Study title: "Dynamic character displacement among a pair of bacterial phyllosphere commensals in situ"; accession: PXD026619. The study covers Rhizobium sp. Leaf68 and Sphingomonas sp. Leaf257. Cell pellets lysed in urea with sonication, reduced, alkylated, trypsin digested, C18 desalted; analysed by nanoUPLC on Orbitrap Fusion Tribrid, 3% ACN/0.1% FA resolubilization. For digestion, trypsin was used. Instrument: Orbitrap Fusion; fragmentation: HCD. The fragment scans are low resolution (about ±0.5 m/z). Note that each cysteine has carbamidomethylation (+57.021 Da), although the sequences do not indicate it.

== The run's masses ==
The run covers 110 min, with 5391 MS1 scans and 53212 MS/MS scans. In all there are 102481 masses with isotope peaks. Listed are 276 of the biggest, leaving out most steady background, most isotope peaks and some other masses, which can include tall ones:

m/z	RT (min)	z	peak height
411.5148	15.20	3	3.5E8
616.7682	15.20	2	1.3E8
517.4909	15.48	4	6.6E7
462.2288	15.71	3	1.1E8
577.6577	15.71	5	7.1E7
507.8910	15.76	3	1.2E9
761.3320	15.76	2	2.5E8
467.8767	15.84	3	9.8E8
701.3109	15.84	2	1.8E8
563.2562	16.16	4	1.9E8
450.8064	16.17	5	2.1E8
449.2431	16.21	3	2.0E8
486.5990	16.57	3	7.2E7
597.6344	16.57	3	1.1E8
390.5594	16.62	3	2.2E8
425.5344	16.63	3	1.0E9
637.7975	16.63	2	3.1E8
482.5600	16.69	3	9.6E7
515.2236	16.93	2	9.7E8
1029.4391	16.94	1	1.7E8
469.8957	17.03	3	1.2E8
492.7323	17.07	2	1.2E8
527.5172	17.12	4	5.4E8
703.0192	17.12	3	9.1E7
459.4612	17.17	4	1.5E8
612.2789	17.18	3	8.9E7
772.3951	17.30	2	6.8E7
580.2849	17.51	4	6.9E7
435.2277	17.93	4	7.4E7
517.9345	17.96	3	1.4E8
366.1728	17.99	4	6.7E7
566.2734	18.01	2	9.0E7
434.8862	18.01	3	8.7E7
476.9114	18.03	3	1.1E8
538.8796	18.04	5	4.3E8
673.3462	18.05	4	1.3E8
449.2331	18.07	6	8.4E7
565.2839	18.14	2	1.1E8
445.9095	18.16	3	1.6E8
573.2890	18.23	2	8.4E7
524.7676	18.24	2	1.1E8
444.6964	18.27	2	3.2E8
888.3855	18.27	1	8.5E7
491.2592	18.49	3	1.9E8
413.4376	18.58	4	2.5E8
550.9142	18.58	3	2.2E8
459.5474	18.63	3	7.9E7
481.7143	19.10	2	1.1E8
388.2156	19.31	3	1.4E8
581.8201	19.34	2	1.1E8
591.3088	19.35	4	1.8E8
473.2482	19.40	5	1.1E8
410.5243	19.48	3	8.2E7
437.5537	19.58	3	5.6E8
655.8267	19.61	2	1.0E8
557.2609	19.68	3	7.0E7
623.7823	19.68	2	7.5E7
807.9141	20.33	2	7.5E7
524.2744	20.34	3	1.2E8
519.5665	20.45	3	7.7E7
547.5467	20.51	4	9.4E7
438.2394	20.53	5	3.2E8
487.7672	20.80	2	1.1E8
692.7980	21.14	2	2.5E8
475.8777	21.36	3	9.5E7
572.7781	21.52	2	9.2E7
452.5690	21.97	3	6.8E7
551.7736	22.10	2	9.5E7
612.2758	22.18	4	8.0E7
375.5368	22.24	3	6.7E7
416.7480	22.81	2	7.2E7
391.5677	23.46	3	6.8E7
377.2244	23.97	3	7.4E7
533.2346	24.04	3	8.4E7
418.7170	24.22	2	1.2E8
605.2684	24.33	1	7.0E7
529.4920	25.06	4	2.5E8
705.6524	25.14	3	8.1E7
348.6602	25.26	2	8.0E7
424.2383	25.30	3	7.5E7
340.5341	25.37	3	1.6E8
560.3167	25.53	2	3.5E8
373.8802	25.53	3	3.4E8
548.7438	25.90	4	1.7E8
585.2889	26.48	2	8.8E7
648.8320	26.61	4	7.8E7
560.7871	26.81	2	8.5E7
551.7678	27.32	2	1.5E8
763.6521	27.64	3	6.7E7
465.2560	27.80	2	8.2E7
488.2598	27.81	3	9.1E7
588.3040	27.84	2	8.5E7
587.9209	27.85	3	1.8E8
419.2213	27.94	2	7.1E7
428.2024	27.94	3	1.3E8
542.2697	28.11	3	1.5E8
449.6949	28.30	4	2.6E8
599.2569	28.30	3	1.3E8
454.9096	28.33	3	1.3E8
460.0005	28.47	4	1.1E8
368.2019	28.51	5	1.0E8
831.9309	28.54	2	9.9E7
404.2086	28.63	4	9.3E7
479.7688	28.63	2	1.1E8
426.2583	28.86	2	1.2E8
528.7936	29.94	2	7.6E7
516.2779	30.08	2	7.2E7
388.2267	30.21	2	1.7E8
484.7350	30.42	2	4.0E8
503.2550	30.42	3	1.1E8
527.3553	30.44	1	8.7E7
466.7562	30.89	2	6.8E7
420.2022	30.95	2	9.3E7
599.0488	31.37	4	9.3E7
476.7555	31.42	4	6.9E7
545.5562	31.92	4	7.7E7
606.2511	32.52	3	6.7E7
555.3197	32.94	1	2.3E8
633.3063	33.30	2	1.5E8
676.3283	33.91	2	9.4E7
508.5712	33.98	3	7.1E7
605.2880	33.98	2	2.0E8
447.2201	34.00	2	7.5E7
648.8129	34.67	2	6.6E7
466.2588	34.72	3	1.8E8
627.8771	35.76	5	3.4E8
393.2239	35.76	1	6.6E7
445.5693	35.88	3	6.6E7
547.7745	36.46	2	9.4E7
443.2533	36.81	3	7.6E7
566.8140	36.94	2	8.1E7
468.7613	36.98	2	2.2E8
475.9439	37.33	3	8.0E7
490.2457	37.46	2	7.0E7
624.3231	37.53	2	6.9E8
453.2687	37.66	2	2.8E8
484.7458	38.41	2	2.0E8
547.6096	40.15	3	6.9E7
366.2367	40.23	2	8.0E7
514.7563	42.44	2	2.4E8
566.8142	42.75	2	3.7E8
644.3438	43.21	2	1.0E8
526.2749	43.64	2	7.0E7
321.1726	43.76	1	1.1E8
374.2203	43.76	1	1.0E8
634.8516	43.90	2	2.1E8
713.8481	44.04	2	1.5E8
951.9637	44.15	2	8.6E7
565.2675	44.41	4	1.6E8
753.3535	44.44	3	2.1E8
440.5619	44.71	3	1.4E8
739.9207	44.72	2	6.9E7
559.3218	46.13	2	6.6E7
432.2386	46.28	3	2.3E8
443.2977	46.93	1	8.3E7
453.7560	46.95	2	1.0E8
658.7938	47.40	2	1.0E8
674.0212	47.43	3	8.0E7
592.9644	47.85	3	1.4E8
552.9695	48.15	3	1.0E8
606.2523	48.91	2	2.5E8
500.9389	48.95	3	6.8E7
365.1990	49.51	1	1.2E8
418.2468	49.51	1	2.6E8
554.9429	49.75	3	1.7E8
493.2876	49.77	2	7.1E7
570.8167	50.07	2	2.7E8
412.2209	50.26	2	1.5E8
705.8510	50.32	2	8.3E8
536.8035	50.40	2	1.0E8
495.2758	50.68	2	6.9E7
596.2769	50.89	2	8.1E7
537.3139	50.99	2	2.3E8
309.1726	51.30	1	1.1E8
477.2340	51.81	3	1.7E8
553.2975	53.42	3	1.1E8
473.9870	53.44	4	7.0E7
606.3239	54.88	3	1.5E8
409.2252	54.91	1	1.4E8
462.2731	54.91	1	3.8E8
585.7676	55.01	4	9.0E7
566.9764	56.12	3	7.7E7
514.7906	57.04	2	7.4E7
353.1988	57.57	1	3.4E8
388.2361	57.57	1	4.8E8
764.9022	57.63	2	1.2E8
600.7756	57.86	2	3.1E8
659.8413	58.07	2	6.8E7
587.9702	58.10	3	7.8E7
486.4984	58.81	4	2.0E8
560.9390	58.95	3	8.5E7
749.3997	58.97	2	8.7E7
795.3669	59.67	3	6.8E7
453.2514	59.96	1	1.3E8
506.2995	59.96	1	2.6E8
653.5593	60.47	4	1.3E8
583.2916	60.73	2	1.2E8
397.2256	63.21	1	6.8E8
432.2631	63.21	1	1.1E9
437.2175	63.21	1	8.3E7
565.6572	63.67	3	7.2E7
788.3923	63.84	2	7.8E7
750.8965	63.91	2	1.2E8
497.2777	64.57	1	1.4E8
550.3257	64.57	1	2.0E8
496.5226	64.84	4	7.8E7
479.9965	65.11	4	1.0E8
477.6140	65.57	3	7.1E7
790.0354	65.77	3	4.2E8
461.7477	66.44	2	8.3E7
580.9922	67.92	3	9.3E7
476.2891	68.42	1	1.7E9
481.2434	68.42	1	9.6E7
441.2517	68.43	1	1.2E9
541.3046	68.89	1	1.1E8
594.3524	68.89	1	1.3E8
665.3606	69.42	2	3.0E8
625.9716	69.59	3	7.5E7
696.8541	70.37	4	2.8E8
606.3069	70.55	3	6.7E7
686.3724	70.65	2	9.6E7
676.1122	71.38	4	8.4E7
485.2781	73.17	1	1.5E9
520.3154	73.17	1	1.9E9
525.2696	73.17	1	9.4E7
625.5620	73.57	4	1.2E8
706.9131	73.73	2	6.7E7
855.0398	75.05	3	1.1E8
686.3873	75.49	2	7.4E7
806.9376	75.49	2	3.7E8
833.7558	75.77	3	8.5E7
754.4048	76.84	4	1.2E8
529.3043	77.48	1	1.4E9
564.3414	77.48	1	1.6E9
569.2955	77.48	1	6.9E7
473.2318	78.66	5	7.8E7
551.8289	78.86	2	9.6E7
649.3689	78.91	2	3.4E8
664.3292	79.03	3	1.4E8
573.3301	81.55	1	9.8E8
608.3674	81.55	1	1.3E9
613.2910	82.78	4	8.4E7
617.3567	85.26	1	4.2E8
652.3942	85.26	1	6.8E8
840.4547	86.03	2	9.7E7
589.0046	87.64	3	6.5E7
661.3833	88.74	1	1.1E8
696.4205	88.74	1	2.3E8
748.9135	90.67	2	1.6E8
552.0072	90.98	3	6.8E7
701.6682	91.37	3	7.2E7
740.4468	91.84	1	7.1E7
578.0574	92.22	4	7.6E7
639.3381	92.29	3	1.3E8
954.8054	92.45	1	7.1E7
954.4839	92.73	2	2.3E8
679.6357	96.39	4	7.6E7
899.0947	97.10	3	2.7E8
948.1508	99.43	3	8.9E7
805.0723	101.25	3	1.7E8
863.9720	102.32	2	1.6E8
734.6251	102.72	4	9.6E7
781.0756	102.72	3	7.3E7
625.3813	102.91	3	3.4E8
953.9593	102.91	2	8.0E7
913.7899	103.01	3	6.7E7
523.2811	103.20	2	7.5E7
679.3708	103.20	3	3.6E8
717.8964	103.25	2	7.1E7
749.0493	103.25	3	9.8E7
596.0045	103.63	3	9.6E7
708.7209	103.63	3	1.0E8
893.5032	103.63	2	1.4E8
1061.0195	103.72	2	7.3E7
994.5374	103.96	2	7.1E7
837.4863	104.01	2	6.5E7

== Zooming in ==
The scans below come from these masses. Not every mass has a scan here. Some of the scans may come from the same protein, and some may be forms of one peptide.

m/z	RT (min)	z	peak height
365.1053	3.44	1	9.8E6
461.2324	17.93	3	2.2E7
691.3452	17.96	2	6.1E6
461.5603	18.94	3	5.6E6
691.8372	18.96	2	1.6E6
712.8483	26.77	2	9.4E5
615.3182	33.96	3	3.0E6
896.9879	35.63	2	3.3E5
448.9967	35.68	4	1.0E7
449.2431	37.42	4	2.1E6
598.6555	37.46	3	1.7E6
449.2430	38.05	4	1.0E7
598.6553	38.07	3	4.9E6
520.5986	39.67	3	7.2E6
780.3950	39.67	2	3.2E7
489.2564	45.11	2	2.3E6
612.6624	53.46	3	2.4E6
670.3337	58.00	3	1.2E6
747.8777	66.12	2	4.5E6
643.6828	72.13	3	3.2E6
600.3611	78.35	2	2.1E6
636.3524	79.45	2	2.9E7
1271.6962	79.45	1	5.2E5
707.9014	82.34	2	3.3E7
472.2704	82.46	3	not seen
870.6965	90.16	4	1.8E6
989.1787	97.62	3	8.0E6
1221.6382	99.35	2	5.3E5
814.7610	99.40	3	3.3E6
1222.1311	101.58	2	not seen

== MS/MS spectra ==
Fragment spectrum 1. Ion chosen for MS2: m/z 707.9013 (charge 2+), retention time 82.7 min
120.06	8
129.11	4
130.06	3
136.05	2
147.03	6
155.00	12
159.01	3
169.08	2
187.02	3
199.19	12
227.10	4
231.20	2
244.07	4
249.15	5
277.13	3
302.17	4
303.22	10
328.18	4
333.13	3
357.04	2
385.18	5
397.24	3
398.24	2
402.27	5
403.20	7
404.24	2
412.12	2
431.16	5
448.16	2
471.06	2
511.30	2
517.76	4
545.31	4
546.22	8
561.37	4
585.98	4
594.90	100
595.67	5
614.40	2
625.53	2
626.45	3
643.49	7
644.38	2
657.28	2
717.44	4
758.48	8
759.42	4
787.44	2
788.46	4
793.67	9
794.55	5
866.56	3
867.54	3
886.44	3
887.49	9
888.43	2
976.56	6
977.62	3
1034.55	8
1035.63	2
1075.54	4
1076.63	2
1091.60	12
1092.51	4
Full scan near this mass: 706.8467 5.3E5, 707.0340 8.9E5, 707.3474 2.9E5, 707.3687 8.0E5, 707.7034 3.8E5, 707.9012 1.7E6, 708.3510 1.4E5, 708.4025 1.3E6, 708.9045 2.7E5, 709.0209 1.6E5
Peak assignments:
147.03: y1
303.22: y3
402.27: y4
643.49: y6
758.48: y7
887.49: y8
1034.55: y9
517.76: y9^2+
1091.60: y10
546.22: y10^2+
594.90: y11^2+
227.10: b2
657.28: b6
129.11: y1-H2O
626.45: y6-NH3
199.19: a2
120.06: imm(F)
644.38: y6 13C
759.42: y7 13C
888.43: y8 13C
1035.63: y9 13C
1092.51: y10 13C
Peptide call: LIPGFEDQLVGVK (very high)
Source protein: Trigger factor (tig, A0ABU5LRN5, Sphingomonas sanguinis)

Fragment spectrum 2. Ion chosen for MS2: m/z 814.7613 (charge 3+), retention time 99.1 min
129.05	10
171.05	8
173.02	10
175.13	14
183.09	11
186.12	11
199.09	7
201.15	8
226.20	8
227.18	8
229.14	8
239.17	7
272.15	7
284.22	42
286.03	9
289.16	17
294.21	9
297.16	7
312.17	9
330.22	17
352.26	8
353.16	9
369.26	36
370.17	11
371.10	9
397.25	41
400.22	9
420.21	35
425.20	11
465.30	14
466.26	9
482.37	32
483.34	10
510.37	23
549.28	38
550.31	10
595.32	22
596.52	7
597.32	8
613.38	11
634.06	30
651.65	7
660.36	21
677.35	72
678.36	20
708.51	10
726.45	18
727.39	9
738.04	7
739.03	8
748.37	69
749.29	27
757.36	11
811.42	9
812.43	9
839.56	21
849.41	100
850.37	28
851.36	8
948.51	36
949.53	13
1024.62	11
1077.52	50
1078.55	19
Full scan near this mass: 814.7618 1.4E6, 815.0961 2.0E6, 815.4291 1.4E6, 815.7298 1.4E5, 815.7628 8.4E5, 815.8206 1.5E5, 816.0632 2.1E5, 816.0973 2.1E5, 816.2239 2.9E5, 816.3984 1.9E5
Peak assignments:
175.13: y1
289.16: y2
420.21: y3
549.28: y4
677.35: y5
748.37: y6
849.41: y7
425.20: y7^2+
948.51: y8
1077.52: y9
171.05: b2
284.22: b3
397.25: b4
199.09: b4^2+
510.37: b5
597.32: b6
726.45: b7
839.56: b8
1024.62: b10
634.06: b13^2+
272.15: y2-NH3
708.51: b7-H2O
739.03: b15-H2O^2+
369.26: a4
482.37: a5
550.31: y4 13C
678.36: y5 13C
727.39: b7 13C
749.29: y6 13C
850.37: y7 13C
949.53: y8 13C
1078.55: y9 13C
Peptide call: LGLLLSEIGQANGVEVTAQEMNR (very high)
Source protein: Trigger factor (tig, A0ABU5LRN5, Sphingomonas sanguinis)

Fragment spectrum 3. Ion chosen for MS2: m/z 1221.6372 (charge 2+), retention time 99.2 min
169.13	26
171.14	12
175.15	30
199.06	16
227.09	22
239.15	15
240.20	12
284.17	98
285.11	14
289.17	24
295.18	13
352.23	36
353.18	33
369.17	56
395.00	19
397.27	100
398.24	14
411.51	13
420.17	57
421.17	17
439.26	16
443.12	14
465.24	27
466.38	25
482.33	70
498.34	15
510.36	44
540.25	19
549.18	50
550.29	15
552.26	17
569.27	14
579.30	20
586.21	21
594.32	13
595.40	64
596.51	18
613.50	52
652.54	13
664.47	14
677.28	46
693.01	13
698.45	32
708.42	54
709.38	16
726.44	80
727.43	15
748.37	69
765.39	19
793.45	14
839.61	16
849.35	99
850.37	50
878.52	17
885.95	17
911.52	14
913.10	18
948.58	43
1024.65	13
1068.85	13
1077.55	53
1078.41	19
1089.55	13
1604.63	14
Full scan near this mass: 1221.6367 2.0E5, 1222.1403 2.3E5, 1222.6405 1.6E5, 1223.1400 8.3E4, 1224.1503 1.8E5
The same neutral mass as scan 2, at another charge and at about the same time. Shared peaks include scan 2's y2, y3, y4, y5, y6, y7, y8 and y9.
Peak assignments:
175.15: y1
289.17: y2
420.17: y3
549.18: y4
677.28: y5
748.37: y6
849.35: y7
948.58: y8
1077.55: y9
171.14: b2
284.17: b3
397.27: b4
510.36: b5
726.44: b7
839.61: b8
1024.65: b10
793.45: y15-H2O^2+
579.30: b6-H2O
708.42: b7-H2O
878.52: b9-H2O
482.33: a5
698.45: a7
398.24: b4 13C
421.17: y3 13C
550.29: y4 13C
709.38: b7-H2O 13C
727.43: b7 13C
850.37: y7 13C
1078.41: y9 13C
Peptide call: LGLLLSEIGQANGVEVTAQEMNR (very high)
Source protein: Trigger factor (tig, A0ABU5LRN5, Sphingomonas sanguinis)

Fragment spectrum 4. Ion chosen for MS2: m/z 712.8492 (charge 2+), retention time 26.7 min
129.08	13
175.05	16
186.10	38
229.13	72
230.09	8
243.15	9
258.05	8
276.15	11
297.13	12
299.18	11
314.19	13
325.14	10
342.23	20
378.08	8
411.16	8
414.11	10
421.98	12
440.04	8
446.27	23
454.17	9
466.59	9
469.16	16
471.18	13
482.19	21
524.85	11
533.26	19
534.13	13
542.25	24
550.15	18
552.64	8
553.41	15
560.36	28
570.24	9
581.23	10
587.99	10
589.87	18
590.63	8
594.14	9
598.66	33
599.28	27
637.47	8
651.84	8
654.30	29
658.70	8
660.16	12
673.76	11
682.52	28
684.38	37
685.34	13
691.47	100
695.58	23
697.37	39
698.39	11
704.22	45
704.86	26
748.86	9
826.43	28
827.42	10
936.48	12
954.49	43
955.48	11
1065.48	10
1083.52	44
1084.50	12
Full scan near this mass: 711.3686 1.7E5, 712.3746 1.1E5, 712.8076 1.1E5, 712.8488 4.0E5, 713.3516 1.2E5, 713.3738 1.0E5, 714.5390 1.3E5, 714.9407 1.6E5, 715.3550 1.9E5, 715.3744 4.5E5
Peak assignments:
175.05: y1
276.15: y2
446.27: y4
560.36: y5
697.37: y6
826.43: y7
954.49: y8
1083.52: y9
598.66: y10^2+
229.13: b2
342.23: b3
471.18: b4
599.28: b5
936.48: y8-H2O
1065.48: y9-H2O
325.14: b3-NH3
454.17: b4-NH3
581.23: b5-H2O
314.19: a3
542.25: y9^2+ or y5-H2O
704.22: prec-H2O^2+
698.39: y6 13C
827.42: y7 13C
955.48: y8 13C
1084.50: y9 13C
Peptide call: (carb)-GQIEQEHNGLTR (moderate)
Source protein: Trigger factor (tig, A0ABU5LRN5, Sphingomonas sanguinis), if the peptide is right

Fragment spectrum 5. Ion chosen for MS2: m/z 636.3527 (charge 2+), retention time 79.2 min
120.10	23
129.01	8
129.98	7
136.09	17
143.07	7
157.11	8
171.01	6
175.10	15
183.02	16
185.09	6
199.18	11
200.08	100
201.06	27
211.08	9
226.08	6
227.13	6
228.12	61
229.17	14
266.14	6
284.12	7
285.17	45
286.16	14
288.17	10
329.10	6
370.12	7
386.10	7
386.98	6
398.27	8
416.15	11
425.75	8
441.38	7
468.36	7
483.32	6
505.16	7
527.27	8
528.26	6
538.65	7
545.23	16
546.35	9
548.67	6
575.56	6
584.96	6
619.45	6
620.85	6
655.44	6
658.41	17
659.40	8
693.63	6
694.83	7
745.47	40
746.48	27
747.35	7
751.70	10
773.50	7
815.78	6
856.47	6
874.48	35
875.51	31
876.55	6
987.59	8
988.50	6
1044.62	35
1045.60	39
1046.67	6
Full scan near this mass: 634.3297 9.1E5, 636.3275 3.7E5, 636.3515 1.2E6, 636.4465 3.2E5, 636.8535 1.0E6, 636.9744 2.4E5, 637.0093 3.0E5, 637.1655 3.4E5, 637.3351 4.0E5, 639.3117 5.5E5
Peak assignments:
175.10: y1
288.17: y2
416.15: y3
545.23: y4
658.41: y5
745.47: y6
874.48: y7
987.59: y8
1044.62: y9
228.12: b2
285.17: b3
398.27: b4
157.11: y1-H2O
211.08: b2-NH3
200.08: a2
659.40: y5 13C
988.50: y8 13C
Peptide call: NLGLESLEQLR (very high)
Source protein: Trigger factor (tig, A0ABU5LRN5, Sphingomonas sanguinis)

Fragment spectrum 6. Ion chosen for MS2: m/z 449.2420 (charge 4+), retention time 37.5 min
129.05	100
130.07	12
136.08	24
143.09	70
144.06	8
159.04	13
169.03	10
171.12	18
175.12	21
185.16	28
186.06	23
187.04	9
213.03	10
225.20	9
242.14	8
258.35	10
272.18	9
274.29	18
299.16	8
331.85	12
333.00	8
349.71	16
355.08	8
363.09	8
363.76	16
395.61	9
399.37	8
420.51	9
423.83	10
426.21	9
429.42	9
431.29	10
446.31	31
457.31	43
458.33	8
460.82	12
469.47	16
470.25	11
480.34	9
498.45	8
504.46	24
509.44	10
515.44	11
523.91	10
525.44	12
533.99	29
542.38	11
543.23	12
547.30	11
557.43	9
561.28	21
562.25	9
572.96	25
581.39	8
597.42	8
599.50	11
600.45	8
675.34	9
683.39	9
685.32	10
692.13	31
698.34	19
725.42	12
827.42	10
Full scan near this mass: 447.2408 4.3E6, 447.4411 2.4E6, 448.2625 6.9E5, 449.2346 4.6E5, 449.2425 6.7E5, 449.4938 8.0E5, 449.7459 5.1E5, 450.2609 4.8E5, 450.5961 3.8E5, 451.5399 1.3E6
Peak assignments:
175.12: y1
446.31: y4
561.28: y5
698.34: y6
827.42: y7
599.50: y10^2+
692.13: y12^2+
171.12: b2
597.42: b6
299.16: b6^2+
420.51: b8^2+
143.09: a2
543.23: y9^2+ or y5-H2O
562.25: y5 13C
Peptide call: GLLKGQIEQEHN(deam)GLTR (very high)
Source protein: Trigger factor (tig, A0ABU5LRN5, Sphingomonas sanguinis)

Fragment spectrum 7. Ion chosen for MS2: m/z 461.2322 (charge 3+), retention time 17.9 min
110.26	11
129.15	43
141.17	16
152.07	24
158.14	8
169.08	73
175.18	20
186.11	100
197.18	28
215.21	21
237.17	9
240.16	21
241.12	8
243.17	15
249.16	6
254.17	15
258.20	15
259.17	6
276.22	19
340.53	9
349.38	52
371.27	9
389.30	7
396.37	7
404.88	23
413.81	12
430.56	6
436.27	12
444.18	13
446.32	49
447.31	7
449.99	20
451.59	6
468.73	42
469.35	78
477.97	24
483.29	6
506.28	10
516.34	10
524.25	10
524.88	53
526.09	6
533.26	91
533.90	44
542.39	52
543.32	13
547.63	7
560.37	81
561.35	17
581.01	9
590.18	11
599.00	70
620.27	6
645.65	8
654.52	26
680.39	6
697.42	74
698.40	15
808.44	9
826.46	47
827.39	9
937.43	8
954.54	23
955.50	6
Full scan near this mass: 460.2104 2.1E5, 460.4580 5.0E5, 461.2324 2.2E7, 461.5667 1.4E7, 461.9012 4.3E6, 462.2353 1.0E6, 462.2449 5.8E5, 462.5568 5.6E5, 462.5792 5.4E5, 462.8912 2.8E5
Peak assignments:
175.18: y1
276.22: y2
389.30: y3
446.32: y4
560.37: y5
697.42: y6
349.38: y6^2+
826.46: y7
413.81: y7^2+
954.54: y8
477.97: y8^2+
542.39: y9^2+
599.00: y10^2+
186.11: b2
468.73: b8^2+
258.20: y2-H2O
371.27: y3-H2O
680.39: y6-NH3
808.44: y7-H2O
404.88: y7-H2O^2+
169.08: b2-NH3
158.14: a2 or y1-NH3
110.26: imm(H)
447.31: y4 13C
561.35: y5 13C
698.40: y6 13C
827.39: y7 13C
955.50: y8 13C
Peptide call: GQIEQEHNGLTR (very high)
Source protein: Trigger factor (tig, A0ABU5LRN5, Sphingomonas sanguinis)

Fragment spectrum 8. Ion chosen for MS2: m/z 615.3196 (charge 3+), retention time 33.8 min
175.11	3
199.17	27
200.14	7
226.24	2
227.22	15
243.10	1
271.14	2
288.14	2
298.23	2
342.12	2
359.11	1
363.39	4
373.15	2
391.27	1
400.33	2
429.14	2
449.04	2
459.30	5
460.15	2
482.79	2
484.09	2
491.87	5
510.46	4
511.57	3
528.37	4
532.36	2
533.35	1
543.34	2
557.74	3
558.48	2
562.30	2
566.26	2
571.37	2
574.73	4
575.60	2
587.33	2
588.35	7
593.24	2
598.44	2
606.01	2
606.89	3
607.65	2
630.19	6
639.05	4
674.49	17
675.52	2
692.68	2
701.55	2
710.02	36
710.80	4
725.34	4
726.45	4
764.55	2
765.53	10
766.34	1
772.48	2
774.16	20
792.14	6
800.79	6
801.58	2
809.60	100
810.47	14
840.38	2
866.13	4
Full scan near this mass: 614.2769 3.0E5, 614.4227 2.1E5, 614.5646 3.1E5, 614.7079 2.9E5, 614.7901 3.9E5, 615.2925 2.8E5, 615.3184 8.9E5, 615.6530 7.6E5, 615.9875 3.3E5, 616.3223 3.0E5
Peak assignments:
639.05: y10^2+
674.49: y11^2+
710.02: y12^2+
774.16: y13^2+
809.60: y14^2+
866.13: y15^2+
227.22: b2
199.17: a2
Peptide call: LIAQAAQQYGPEDRQR (very high)
Source protein: Trigger factor (tig, A0ABU5LRN5, Sphingomonas sanguinis)

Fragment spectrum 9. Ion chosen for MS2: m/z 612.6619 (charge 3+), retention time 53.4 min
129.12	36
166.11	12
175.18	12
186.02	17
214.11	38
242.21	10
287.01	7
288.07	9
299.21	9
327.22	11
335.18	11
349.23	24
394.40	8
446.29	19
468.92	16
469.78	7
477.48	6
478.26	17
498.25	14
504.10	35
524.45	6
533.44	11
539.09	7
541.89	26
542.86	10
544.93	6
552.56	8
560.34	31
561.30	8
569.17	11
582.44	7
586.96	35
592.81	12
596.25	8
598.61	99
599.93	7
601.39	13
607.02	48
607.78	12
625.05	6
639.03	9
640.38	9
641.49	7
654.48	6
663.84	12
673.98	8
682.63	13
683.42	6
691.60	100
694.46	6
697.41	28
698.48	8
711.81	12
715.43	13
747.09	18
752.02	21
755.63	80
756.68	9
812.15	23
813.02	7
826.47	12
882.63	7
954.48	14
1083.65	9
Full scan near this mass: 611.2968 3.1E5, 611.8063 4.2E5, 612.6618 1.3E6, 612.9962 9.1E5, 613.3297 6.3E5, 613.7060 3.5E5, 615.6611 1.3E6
Relative to scan 7, this peptide measures about 454.29 Da heavier. Shared peaks include scan 7's y1, y4, y5, y6, y6^2+, y7, y8 and y10^2+. Moved by the same mass: scan 7's b2 to 640.38 (b6 here).
Peak assignments:
175.18: y1
446.29: y4
560.34: y5
697.41: y6
349.23: y6^2+
826.47: y7
954.48: y8
1083.65: y9
598.61: y10^2+
691.60: y12^2+
755.63: y13^2+
504.10: y13^3+
812.15: y14^2+
214.11: b2
327.22: b3
640.38: b6
882.63: b8
639.03: b11^2+
468.92: y8-H2O^2+
533.44: y9-H2O^2+
715.43: b13-H2O^2+
299.21: a3
607.02: prec-H2O^3+
698.48: y6 13C
Peptide call: (carb)-GLLKGQIEQEHNGLTR (high)
Source protein: Trigger factor (tig, A0ABU5LRN5, Sphingomonas sanguinis)

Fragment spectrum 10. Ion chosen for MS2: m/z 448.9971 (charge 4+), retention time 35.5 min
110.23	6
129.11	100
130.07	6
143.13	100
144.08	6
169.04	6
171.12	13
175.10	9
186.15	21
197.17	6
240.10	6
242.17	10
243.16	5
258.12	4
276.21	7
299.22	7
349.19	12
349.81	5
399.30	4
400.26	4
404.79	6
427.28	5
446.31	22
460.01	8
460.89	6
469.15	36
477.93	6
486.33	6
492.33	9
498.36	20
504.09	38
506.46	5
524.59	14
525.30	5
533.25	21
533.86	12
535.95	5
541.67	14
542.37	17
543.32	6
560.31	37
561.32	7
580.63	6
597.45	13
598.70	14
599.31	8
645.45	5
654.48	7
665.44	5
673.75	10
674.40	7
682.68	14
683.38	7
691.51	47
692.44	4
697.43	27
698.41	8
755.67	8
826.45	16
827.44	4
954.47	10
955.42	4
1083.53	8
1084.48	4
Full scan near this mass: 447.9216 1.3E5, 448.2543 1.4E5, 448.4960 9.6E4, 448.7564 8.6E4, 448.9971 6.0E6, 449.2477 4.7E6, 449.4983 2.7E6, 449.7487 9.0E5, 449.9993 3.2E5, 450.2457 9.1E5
Relative to scan 6, this peptide measures about 0.98 Da lighter. Shared peaks include that scan's b2, b6, b6^2+, y1 and y4.
Peak assignments:
175.10: y1
276.21: y2
446.31: y4
560.31: y5
697.43: y6
349.19: y6^2+
826.45: y7
954.47: y8
477.93: y8^2+
1083.53: y9
542.37: y9^2+
598.70: y10^2+
691.51: y12^2+
504.09: y13^3+
541.67: y14^3+
171.12: b2
597.45: b6
299.22: b6^2+
674.40: b12^2+
258.12: y2-H2O
533.25: y9-H2O^2+
143.13: a2
469.15: b13^3+ or b5
561.32: y5 13C
698.41: y6 13C
827.44: y7 13C
955.42: y8 13C
1084.48: y9 13C
Peptide call: GLLKGQIEQEHNGLTR (very high)
Source protein: Trigger factor (tig, A0ABU5LRN5, Sphingomonas sanguinis)

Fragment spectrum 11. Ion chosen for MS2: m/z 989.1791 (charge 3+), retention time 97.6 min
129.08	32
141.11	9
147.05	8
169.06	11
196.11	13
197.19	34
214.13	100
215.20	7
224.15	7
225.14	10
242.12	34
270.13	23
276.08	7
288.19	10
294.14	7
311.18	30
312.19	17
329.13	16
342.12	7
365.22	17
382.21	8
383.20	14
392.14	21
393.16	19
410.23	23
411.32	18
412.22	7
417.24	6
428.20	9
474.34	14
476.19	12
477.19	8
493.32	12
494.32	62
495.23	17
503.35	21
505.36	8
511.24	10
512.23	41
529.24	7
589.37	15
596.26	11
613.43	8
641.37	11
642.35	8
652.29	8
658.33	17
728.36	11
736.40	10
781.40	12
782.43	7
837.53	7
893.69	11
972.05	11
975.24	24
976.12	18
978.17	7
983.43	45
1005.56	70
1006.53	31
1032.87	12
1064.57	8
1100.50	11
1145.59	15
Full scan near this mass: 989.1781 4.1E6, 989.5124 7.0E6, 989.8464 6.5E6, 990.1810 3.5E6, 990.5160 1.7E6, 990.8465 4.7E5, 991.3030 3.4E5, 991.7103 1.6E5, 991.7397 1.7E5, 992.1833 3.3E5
Peak assignments:
147.05: y1
474.34: y4
589.37: y5
736.40: y6
837.53: y7
1005.56: y9
503.35: y9^2+
893.69: y17^2+
975.24: y18^2+
1032.87: y19^2+
1145.59: y21^2+
242.12: b2
329.13: b3
428.20: b4
529.24: b5
129.08: y1-H2O
224.15: b2-H2O
225.14: b2-NH3
311.18: b3-H2O
410.23: b4-H2O
511.24: b5-H2O
512.23: b5-NH3
658.33: b6-H2O
972.05: b18-H2O^2+
214.13: a2
596.26: y17^3+ or y11^2+
983.43: prec-H2O^3+
1006.53: y9 13C
Peptide call: QISVTFPEDYPAKDLAGQPATFDLTIK (very high)
Source protein: Trigger factor (tig, A0ABU5LRN5, Sphingomonas sanguinis)

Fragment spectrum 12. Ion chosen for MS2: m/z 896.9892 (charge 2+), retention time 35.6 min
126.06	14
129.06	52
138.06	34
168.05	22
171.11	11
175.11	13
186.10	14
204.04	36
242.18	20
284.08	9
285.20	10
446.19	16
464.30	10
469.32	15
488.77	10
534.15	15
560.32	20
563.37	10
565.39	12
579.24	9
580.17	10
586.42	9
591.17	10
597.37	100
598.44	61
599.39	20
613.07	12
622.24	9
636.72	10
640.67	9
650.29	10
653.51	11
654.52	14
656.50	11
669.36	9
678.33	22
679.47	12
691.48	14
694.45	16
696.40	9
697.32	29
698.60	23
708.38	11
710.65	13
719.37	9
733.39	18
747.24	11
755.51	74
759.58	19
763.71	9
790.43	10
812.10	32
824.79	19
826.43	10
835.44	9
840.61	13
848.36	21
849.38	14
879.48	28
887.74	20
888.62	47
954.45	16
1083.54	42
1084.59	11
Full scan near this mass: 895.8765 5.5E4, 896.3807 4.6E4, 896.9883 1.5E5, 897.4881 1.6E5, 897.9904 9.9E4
The same neutral mass as scan 10, at another charge and at about the same time. Recurring here: that scan's y1, y4, y5, y6, y7, y8, y9 and y12^2+.
Peak assignments:
175.11: y1
446.19: y4
560.32: y5
697.32: y6
826.43: y7
954.45: y8
1083.54: y9
691.48: y12^2+
755.51: y13^2+
812.10: y14^2+
171.11: b2
284.08: b3
469.32: b5
597.37: b6
1084.59: y9 13C
Peptide call: GLLKGQIEQEHNGLTR (very high)
Source protein: Trigger factor (tig, A0ABU5LRN5, Sphingomonas sanguinis)

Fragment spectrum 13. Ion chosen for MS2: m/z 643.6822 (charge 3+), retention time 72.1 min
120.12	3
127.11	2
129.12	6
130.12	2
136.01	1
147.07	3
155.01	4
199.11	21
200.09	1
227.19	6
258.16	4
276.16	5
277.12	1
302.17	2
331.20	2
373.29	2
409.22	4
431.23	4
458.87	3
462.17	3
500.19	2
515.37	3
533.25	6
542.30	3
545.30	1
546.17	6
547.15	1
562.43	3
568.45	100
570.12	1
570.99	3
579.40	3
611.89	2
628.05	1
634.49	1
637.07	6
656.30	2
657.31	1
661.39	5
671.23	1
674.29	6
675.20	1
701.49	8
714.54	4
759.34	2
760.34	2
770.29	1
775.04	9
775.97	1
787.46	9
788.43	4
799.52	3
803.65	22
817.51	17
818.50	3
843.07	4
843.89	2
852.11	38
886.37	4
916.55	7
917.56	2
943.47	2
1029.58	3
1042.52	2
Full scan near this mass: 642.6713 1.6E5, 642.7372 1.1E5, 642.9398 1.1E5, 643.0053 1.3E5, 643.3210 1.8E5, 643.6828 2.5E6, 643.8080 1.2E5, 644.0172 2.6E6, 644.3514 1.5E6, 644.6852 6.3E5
Compared with scan 1, this peptide measures about 514.24 Da heavier. Recurring here: scan 1's b2 and y1. Moved by the same mass, divided by the ion's charge: scan 1's y3 to 817.51 (y8 here), y4 to 916.55 (y9 here), y9^2+ to 775.04 (y14^2+ here), y10^2+ to 803.65 (y15^2+ here), y11^2+ to 852.11 (y16^2+ here).
Peak assignments:
147.07: y1
276.16: y2
462.17: y4
533.25: y5
661.39: y6
817.51: y8
409.22: y8^2+
916.55: y9
458.87: y9^2+
1029.58: y10
579.40: y11^2+
701.49: y13^2+
775.04: y14^2+
803.65: y15^2+
852.11: y16^2+
568.45: y16^3+
227.19: b2
129.12: y1-H2O
258.16: y2-H2O
799.52: y8-H2O
199.11: a2
120.12: imm(F)
917.56: y9 13C
Peptide call: LIPGFEDQLVGVKAGEEK (very high)
Source protein: Trigger factor (tig, A0ABU5LRN5, Sphingomonas sanguinis)

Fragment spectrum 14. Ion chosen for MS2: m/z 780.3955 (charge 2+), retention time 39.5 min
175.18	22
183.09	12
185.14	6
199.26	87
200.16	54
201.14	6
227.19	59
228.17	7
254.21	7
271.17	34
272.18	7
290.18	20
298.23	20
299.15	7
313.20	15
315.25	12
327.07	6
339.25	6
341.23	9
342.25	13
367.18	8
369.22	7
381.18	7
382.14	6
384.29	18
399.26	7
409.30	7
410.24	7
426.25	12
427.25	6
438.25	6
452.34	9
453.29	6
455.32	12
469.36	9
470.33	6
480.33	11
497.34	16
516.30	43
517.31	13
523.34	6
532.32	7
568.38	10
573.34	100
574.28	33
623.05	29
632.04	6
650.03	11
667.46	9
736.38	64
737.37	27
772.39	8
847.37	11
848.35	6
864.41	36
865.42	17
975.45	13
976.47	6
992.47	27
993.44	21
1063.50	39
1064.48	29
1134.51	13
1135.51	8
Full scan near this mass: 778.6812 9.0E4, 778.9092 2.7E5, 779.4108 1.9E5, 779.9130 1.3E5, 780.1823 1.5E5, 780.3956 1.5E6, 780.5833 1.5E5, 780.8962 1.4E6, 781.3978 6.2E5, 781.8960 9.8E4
Compared with scan 8, this peptide measures about 284.16 Da lighter. Shared peaks include that scan's b2. Shifted by that mass, divided by the ion's charge: scan 8's y11^2+ to 532.32 (y9^2+ here), y13^2+ to 632.04 (y11^2+ here), y14^2+ to 667.46 (y12^2+ here).
Peak assignments:
175.18: y1
290.18: y2
516.30: y4
573.34: y5
736.38: y6
864.41: y7
992.47: y8
1063.50: y9
532.32: y9^2+
1134.51: y10
632.04: y11^2+
667.46: y12^2+
227.19: b2
298.23: b3
426.25: b4
497.34: b5
568.38: b6
847.37: y7-NH3
975.45: y8-NH3
409.30: b4-NH3
480.33: b5-NH3
199.26: a2
469.36: a5
517.31: y4 13C
574.28: y5 13C
737.37: y6 13C
848.35: y7-NH3 13C
865.42: y7 13C
976.47: y8-NH3 13C
993.44: y8 13C
1064.48: y9 13C
1135.51: y10 13C
Peptide call: LIAQAAQQYGPEDR (very high)
Source protein: Trigger factor (tig, A0ABU5LRN5, Sphingomonas sanguinis)

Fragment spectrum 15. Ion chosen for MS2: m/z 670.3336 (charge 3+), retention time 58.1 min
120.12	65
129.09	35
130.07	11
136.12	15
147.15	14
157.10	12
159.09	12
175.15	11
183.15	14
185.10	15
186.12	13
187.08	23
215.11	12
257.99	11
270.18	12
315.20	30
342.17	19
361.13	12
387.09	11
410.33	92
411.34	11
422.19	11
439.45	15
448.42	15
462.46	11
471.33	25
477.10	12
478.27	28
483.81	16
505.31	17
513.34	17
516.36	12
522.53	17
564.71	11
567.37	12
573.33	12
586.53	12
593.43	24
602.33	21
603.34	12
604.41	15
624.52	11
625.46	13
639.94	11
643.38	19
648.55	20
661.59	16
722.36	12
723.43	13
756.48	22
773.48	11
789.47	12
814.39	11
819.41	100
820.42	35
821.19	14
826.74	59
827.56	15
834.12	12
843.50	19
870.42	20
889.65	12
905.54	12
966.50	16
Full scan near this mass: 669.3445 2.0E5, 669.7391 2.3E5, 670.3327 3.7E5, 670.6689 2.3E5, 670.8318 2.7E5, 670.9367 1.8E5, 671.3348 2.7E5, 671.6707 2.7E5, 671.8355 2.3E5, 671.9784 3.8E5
Peak assignments:
147.15: y1
315.20: y3
478.27: y4
593.43: y5
722.36: y6
819.41: y7
410.33: y7^2+
966.50: y8
483.81: y8^2+
129.09: b2
643.38: b6
756.48: b7
843.50: b8
522.53: b10^2+
120.12: imm(F)
136.12: imm(Y)
820.42: y7 13C
Peptide call: AGEEKQISVTFPEDYPAK (very high)
Source protein: Trigger factor (tig, A0ABU5LRN5, Sphingomonas sanguinis)

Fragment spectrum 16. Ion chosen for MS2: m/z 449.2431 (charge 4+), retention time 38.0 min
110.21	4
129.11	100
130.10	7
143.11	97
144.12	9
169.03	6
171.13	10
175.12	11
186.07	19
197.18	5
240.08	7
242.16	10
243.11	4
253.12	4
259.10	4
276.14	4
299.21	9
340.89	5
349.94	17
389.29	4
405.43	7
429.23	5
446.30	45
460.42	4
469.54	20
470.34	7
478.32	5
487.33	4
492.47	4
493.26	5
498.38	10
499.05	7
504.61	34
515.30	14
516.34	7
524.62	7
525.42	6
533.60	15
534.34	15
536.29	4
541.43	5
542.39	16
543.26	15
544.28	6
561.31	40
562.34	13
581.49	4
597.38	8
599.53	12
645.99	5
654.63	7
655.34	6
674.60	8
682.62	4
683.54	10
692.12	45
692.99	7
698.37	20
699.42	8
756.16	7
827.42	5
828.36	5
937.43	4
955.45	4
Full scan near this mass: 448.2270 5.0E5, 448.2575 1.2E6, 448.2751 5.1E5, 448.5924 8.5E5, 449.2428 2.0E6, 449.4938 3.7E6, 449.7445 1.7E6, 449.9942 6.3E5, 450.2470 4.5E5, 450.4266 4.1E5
Same precursor as scan 6 and at about the same time. The peaks in common include that scan's b6^2+, y1, y4, y5, y6, y7, y10^2+ and y12^2+.
Peak assignments:
175.12: y1
276.14: y2
389.29: y3
446.30: y4
561.31: y5
698.37: y6
349.94: y6^2+
827.42: y7
955.45: y8
478.32: y8^2+
599.53: y10^2+
692.12: y12^2+
504.61: y13^3+
171.13: b2
597.38: b6
299.21: b6^2+
429.23: y4-NH3
937.43: y8-H2O
143.11: a2
110.21: imm(H)
562.34: y5 13C
699.42: y6 13C
Peptide call: GLLKGQIEQEHN(deam)GLTR (very high)
Source protein: Trigger factor (tig, A0ABU5LRN5, Sphingomonas sanguinis)

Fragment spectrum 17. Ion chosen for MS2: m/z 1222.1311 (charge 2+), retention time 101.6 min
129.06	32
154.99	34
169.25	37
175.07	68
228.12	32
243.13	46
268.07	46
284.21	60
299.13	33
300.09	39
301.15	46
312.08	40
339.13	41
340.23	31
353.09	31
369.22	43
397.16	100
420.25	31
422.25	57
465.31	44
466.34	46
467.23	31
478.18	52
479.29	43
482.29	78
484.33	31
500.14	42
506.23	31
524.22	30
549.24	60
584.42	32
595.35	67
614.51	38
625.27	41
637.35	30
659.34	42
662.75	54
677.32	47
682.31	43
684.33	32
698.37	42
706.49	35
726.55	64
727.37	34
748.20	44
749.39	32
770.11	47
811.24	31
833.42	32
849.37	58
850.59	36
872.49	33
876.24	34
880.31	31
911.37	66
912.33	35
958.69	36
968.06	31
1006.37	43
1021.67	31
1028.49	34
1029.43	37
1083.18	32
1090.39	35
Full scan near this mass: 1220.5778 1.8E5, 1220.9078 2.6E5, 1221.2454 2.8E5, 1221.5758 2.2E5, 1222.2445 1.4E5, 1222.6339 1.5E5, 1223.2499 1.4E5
Relative to scan 2, the neutral mass is about 0.99 Da heavier. Shared peaks include scan 2's b3, b7, y1, y3, y4, y5, y6 and y7.
Peak assignments:
175.07: y1
420.25: y3
549.24: y4
677.32: y5
748.20: y6
849.37: y7
284.21: b3
726.55: b7
727.37: b7 13C
Peptide call: LGLLLSEIGQAN(deam)GVEVTAQEMNR (moderate) or LGLLLSEIGQ(deam)ANGVEVTAQEMNR (very low)
Source protein: Trigger factor (tig, A0ABU5LRN5, Sphingomonas sanguinis), if the peptide is right

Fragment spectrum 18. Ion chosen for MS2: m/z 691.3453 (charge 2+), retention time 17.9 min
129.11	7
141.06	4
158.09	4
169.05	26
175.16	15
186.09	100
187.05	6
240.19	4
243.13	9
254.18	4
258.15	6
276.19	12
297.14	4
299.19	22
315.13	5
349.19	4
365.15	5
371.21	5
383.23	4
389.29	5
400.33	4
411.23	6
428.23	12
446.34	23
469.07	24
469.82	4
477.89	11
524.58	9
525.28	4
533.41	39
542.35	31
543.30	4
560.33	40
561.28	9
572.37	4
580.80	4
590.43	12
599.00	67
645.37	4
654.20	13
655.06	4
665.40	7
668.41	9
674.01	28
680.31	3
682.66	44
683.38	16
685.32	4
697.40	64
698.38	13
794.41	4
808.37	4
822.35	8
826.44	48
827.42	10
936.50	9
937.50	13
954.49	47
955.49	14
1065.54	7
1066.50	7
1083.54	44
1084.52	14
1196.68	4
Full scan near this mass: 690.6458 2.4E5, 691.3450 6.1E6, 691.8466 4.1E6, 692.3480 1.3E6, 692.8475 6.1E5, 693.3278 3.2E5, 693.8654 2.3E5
The same neutral mass as scan 7, in a different charge state and at about the same time. Shared peaks include that scan's y4, y5, y6, y6^2+, y7, y8, y8^2+ and y10^2+.
Peak assignments:
175.16: y1
276.19: y2
389.29: y3
446.34: y4
560.33: y5
697.40: y6
349.19: y6^2+
826.44: y7
954.49: y8
477.89: y8^2+
1083.54: y9
1196.68: y10
599.00: y10^2+
186.09: b2
299.19: b3
428.23: b4
685.32: b6
822.35: b7
258.15: y2-H2O
371.21: y3-H2O
680.31: y6-NH3
808.37: y7-H2O
937.50: y8-NH3
1065.54: y9-H2O
533.41: y9-H2O^2+
169.05: b2-NH3
411.23: b4-NH3
400.33: a4
794.41: a7
542.35: y9^2+ or y5-H2O
936.50: b8 or y8-H2O
682.66: prec-H2O^2+
561.28: y5 13C
698.38: y6 13C
827.42: y7 13C
955.49: y8 13C
1084.52: y9 13C
Peptide call: GQIEQEHNGLTR (very high)
Source protein: Trigger factor (tig, A0ABU5LRN5, Sphingomonas sanguinis)

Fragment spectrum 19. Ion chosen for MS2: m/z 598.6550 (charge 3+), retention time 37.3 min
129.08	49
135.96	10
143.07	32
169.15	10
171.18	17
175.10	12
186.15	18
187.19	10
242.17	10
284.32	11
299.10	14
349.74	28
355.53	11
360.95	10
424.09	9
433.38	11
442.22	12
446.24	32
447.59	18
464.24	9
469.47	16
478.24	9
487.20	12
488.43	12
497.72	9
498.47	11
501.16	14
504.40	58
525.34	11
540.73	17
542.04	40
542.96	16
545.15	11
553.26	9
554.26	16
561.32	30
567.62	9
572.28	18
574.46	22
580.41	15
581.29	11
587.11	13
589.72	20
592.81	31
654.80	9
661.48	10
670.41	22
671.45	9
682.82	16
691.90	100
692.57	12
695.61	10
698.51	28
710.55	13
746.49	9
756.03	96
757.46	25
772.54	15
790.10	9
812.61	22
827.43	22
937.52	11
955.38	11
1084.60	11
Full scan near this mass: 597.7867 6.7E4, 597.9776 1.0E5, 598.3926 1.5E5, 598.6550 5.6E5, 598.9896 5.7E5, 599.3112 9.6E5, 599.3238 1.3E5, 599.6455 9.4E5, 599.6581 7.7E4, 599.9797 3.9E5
The same neutral mass as scan 16, at another charge. The peaks in common include scan 16's y5, y6, y6^2+, y7, y8, y8^2+, y12^2+ and y13^3+.
Peak assignments:
175.10: y1
446.24: y4
561.32: y5
698.51: y6
349.74: y6^2+
827.43: y7
955.38: y8
478.24: y8^2+
1084.60: y9
691.90: y12^2+
756.03: y13^2+
504.40: y13^3+
812.61: y14^2+
542.04: y14^3+
171.18: b2
284.32: b3
710.55: b7
580.41: b6-NH3
143.07: a2
592.81: prec-H2O^3+
Peptide call: GLLKGQIEQEHN(deam)GLTR (very high)
Source protein: Trigger factor (tig, A0ABU5LRN5, Sphingomonas sanguinis)

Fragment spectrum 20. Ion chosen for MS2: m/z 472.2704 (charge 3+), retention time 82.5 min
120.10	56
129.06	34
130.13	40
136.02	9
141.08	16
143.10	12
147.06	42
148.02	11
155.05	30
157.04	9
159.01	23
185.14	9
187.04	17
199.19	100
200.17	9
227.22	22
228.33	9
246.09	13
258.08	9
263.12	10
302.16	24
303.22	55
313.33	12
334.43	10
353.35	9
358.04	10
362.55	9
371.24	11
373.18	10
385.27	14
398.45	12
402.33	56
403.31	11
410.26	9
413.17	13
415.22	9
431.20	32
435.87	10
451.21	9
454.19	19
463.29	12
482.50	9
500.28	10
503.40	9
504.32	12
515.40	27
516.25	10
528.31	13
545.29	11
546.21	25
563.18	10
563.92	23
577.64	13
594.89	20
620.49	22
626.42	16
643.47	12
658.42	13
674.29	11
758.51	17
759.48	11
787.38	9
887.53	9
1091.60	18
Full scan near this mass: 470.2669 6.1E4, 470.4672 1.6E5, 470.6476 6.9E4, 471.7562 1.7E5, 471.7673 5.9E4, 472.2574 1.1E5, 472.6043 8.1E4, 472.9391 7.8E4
Same neutral mass as scan 1, at another charge and at about the same time. Shared peaks include that scan's y1, y3, y4, y6, y7, y8, y10 and y11^2+.
Peak assignments:
147.06: y1
246.09: y2
303.22: y3
402.33: y4
515.40: y5
643.47: y6
758.51: y7
887.53: y8
1091.60: y10
594.89: y11^2+
227.22: b2
528.31: b5
129.06: y1-H2O
130.13: y1-NH3
385.27: y4-NH3
199.19: a2
120.10: imm(F)
403.31: y4 13C
516.25: y5 13C
Peptide call: LIPGFEDQLVGVK (very high)
Source protein: Trigger factor (tig, A0ABU5LRN5, Sphingomonas sanguinis)

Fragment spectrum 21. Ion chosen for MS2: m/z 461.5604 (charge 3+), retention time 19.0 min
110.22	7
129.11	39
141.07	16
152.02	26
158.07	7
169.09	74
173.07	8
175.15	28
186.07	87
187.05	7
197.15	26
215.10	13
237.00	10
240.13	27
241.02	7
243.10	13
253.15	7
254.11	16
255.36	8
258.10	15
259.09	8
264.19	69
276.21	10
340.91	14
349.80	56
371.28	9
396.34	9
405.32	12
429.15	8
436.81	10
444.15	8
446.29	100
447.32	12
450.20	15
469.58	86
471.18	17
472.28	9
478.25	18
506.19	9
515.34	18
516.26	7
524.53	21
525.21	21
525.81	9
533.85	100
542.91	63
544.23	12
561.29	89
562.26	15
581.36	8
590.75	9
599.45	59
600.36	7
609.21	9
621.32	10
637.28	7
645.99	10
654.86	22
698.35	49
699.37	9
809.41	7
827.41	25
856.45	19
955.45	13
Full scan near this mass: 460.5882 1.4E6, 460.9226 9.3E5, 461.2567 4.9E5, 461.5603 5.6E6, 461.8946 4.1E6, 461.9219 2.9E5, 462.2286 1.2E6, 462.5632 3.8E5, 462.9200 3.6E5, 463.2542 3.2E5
Compared with scan 18, this peptide measures about 0.98 Da heavier. Recurring here: scan 18's b2, y1, y2, y4, y8^2+ and y10^2+.
Peak assignments:
175.15: y1
276.21: y2
446.29: y4
561.29: y5
698.35: y6
349.80: y6^2+
827.41: y7
955.45: y8
478.25: y8^2+
542.91: y9^2+
599.45: y10^2+
186.07: b2
469.58: b8^2+
371.28: y3-H2O
544.23: y5-NH3
809.41: y7-H2O
405.32: y7-H2O^2+
169.09: b2-NH3
110.22: imm(H)
447.32: y4 13C
562.26: y5 13C
699.37: y6 13C
Peptide call: GQIEQEHN(deam)GLTR (very high)
Source protein: Trigger factor (tig, A0ABU5LRN5, Sphingomonas sanguinis)

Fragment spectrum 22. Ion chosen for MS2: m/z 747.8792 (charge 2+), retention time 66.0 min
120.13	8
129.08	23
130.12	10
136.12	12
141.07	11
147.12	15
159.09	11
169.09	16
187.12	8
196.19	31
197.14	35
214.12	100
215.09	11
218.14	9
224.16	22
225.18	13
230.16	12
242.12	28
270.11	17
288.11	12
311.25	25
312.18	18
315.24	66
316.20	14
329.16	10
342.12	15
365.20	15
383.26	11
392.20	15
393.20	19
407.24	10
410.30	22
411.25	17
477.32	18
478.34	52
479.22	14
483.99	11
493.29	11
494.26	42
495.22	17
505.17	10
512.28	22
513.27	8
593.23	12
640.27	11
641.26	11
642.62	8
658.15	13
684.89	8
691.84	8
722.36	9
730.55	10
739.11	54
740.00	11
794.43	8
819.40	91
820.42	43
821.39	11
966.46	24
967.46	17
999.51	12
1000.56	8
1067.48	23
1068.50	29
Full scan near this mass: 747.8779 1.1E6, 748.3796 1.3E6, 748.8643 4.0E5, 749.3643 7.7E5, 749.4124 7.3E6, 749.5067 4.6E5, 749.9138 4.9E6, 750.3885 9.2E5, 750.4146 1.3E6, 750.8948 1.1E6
Relative to scan 15, this peptide measures about 514.24 Da lighter. The peaks in common include scan 15's y1, y3, y4, y5, y6, y7 and y8. Moved by the same mass: scan 15's b7 to 242.12 (b2 here), b8 to 329.16 (b3 here).
Peak assignments:
147.12: y1
218.14: y2
315.24: y3
478.34: y4
593.23: y5
722.36: y6
819.40: y7
966.46: y8
1067.48: y9
242.12: b2
329.16: b3
129.08: y1-H2O
224.16: b2-H2O
311.25: b3-H2O
512.28: b5-NH3
999.51: b9-H2O
214.12: a2
410.30: b4-H2O or y7^2+
739.11: prec-H2O^2+
120.13: imm(F)
136.12: imm(Y)
479.22: y4 13C
513.27: b5-NH3 13C
820.42: y7 13C
967.46: y8 13C
Peptide call: QISVTFPEDYPAK (very high)
Source protein: Trigger factor (tig, A0ABU5LRN5, Sphingomonas sanguinis)

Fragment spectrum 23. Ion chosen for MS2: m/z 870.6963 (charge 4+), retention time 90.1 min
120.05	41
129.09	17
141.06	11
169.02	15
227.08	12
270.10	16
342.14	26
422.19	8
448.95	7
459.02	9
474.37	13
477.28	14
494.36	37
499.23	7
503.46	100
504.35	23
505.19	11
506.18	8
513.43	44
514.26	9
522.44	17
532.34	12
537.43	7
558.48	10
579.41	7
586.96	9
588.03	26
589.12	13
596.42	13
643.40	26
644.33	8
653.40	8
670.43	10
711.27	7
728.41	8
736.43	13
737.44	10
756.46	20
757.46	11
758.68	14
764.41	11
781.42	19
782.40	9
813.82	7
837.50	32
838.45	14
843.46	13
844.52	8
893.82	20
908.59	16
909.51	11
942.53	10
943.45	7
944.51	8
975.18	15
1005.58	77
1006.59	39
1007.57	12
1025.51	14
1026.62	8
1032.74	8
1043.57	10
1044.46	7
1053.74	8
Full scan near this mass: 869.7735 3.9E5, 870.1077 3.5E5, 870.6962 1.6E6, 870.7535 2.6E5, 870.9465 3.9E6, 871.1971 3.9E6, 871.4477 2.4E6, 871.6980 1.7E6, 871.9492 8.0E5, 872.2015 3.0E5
Against scan 11, this peptide measures about 514.24 Da heavier. Shared peaks include scan 11's y4, y6, y7, y9, y9^2+, y17^2+, y18^2+ and y19^2+. Shifted by that mass: that scan's b2 to 756.46 (b7 here), b3 to 843.46 (b8 here), b4 to 942.53 (b9 here), b5 to 1043.57 (b10 here).
Peak assignments:
474.37: y4
736.43: y6
837.50: y7
908.59: y8
1005.58: y9
503.46: y9^2+
893.82: y17^2+
975.18: y18^2+
1032.74: y19^2+
129.09: b2
643.40: b6
756.46: b7
843.46: b8
422.19: b8^2+
942.53: b9
1043.57: b10
522.44: b10^2+
1053.74: b19^2+
1025.51: b10-H2O
728.41: a7
764.41: y21^3+ or b21^3+
120.05: imm(F)
757.46: b7 13C
838.45: y7 13C
844.52: b8 13C
909.51: y8 13C
943.45: b9 13C
1006.59: y9 13C
1026.62: b10-H2O 13C
1044.46: b10 13C
Peptide call: AGEEKQISVTFPEDYPAKDLAGQPATFDLTIK (very high)
Source protein: Trigger factor (tig, A0ABU5LRN5, Sphingomonas sanguinis)

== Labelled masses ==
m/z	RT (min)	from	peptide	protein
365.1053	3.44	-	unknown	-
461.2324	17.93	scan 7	GQIEQEHNGLTR	tig
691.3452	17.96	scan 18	GQIEQEHNGLTR	tig
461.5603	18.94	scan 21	GQIEQEHN(deam)GLTR	tig
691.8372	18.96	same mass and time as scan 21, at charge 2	GQIEQEHN(deam)GLTR	tig
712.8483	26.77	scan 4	(carb)-GQIEQEHNGLTR (uncertain)	tig, if the peptide is right
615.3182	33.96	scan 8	LIAQAAQQYGPEDRQR	tig
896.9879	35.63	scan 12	GLLKGQIEQEHNGLTR	tig
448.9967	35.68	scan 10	GLLKGQIEQEHNGLTR	tig
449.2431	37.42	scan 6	GLLKGQIEQEHN(deam)GLTR	tig
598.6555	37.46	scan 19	GLLKGQIEQEHN(deam)GLTR	tig
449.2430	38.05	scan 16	GLLKGQIEQEHN(deam)GLTR	tig
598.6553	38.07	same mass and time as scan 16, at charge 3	GLLKGQIEQEHN(deam)GLTR	tig
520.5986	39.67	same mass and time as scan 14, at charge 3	LIAQAAQQYGPEDR	tig
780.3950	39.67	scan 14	LIAQAAQQYGPEDR	tig
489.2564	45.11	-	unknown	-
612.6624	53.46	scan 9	(carb)-GLLKGQIEQEHNGLTR	tig
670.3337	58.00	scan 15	AGEEKQISVTFPEDYPAK	tig
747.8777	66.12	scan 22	QISVTFPEDYPAK	tig
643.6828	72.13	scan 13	LIPGFEDQLVGVKAGEEK	tig
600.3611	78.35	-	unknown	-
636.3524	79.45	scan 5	NLGLESLEQLR	tig
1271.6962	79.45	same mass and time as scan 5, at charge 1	NLGLESLEQLR	tig
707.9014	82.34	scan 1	LIPGFEDQLVGVK	tig
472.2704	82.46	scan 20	LIPGFEDQLVGVK	tig
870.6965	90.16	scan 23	AGEEKQISVTFPEDYPAKDLAGQPATFDLTIK	tig
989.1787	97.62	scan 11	QISVTFPEDYPAKDLAGQPATFDLTIK	tig
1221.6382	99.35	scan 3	LGLLLSEIGQANGVEVTAQEMNR	tig
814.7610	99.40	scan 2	LGLLLSEIGQANGVEVTAQEMNR	tig
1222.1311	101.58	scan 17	LGLLLSEIGQAN(deam)GVEVTAQEMNR (uncertain)	tig, if the peptide is right

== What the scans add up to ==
- Scans 1, 2, 3, 5, 6, 7, 8, 9, 10, 11, 12, 13, 14, 15, 16, 18, 19, 20, 21, 22 and 23: 12 peptides of Trigger factor (tig, A0ABU5LRN5, Sphingomonas sanguinis). These scans cover residues 197-241, 258-284 and 353-391 of its 550 residues. Scans 4 and 17 may belong here too.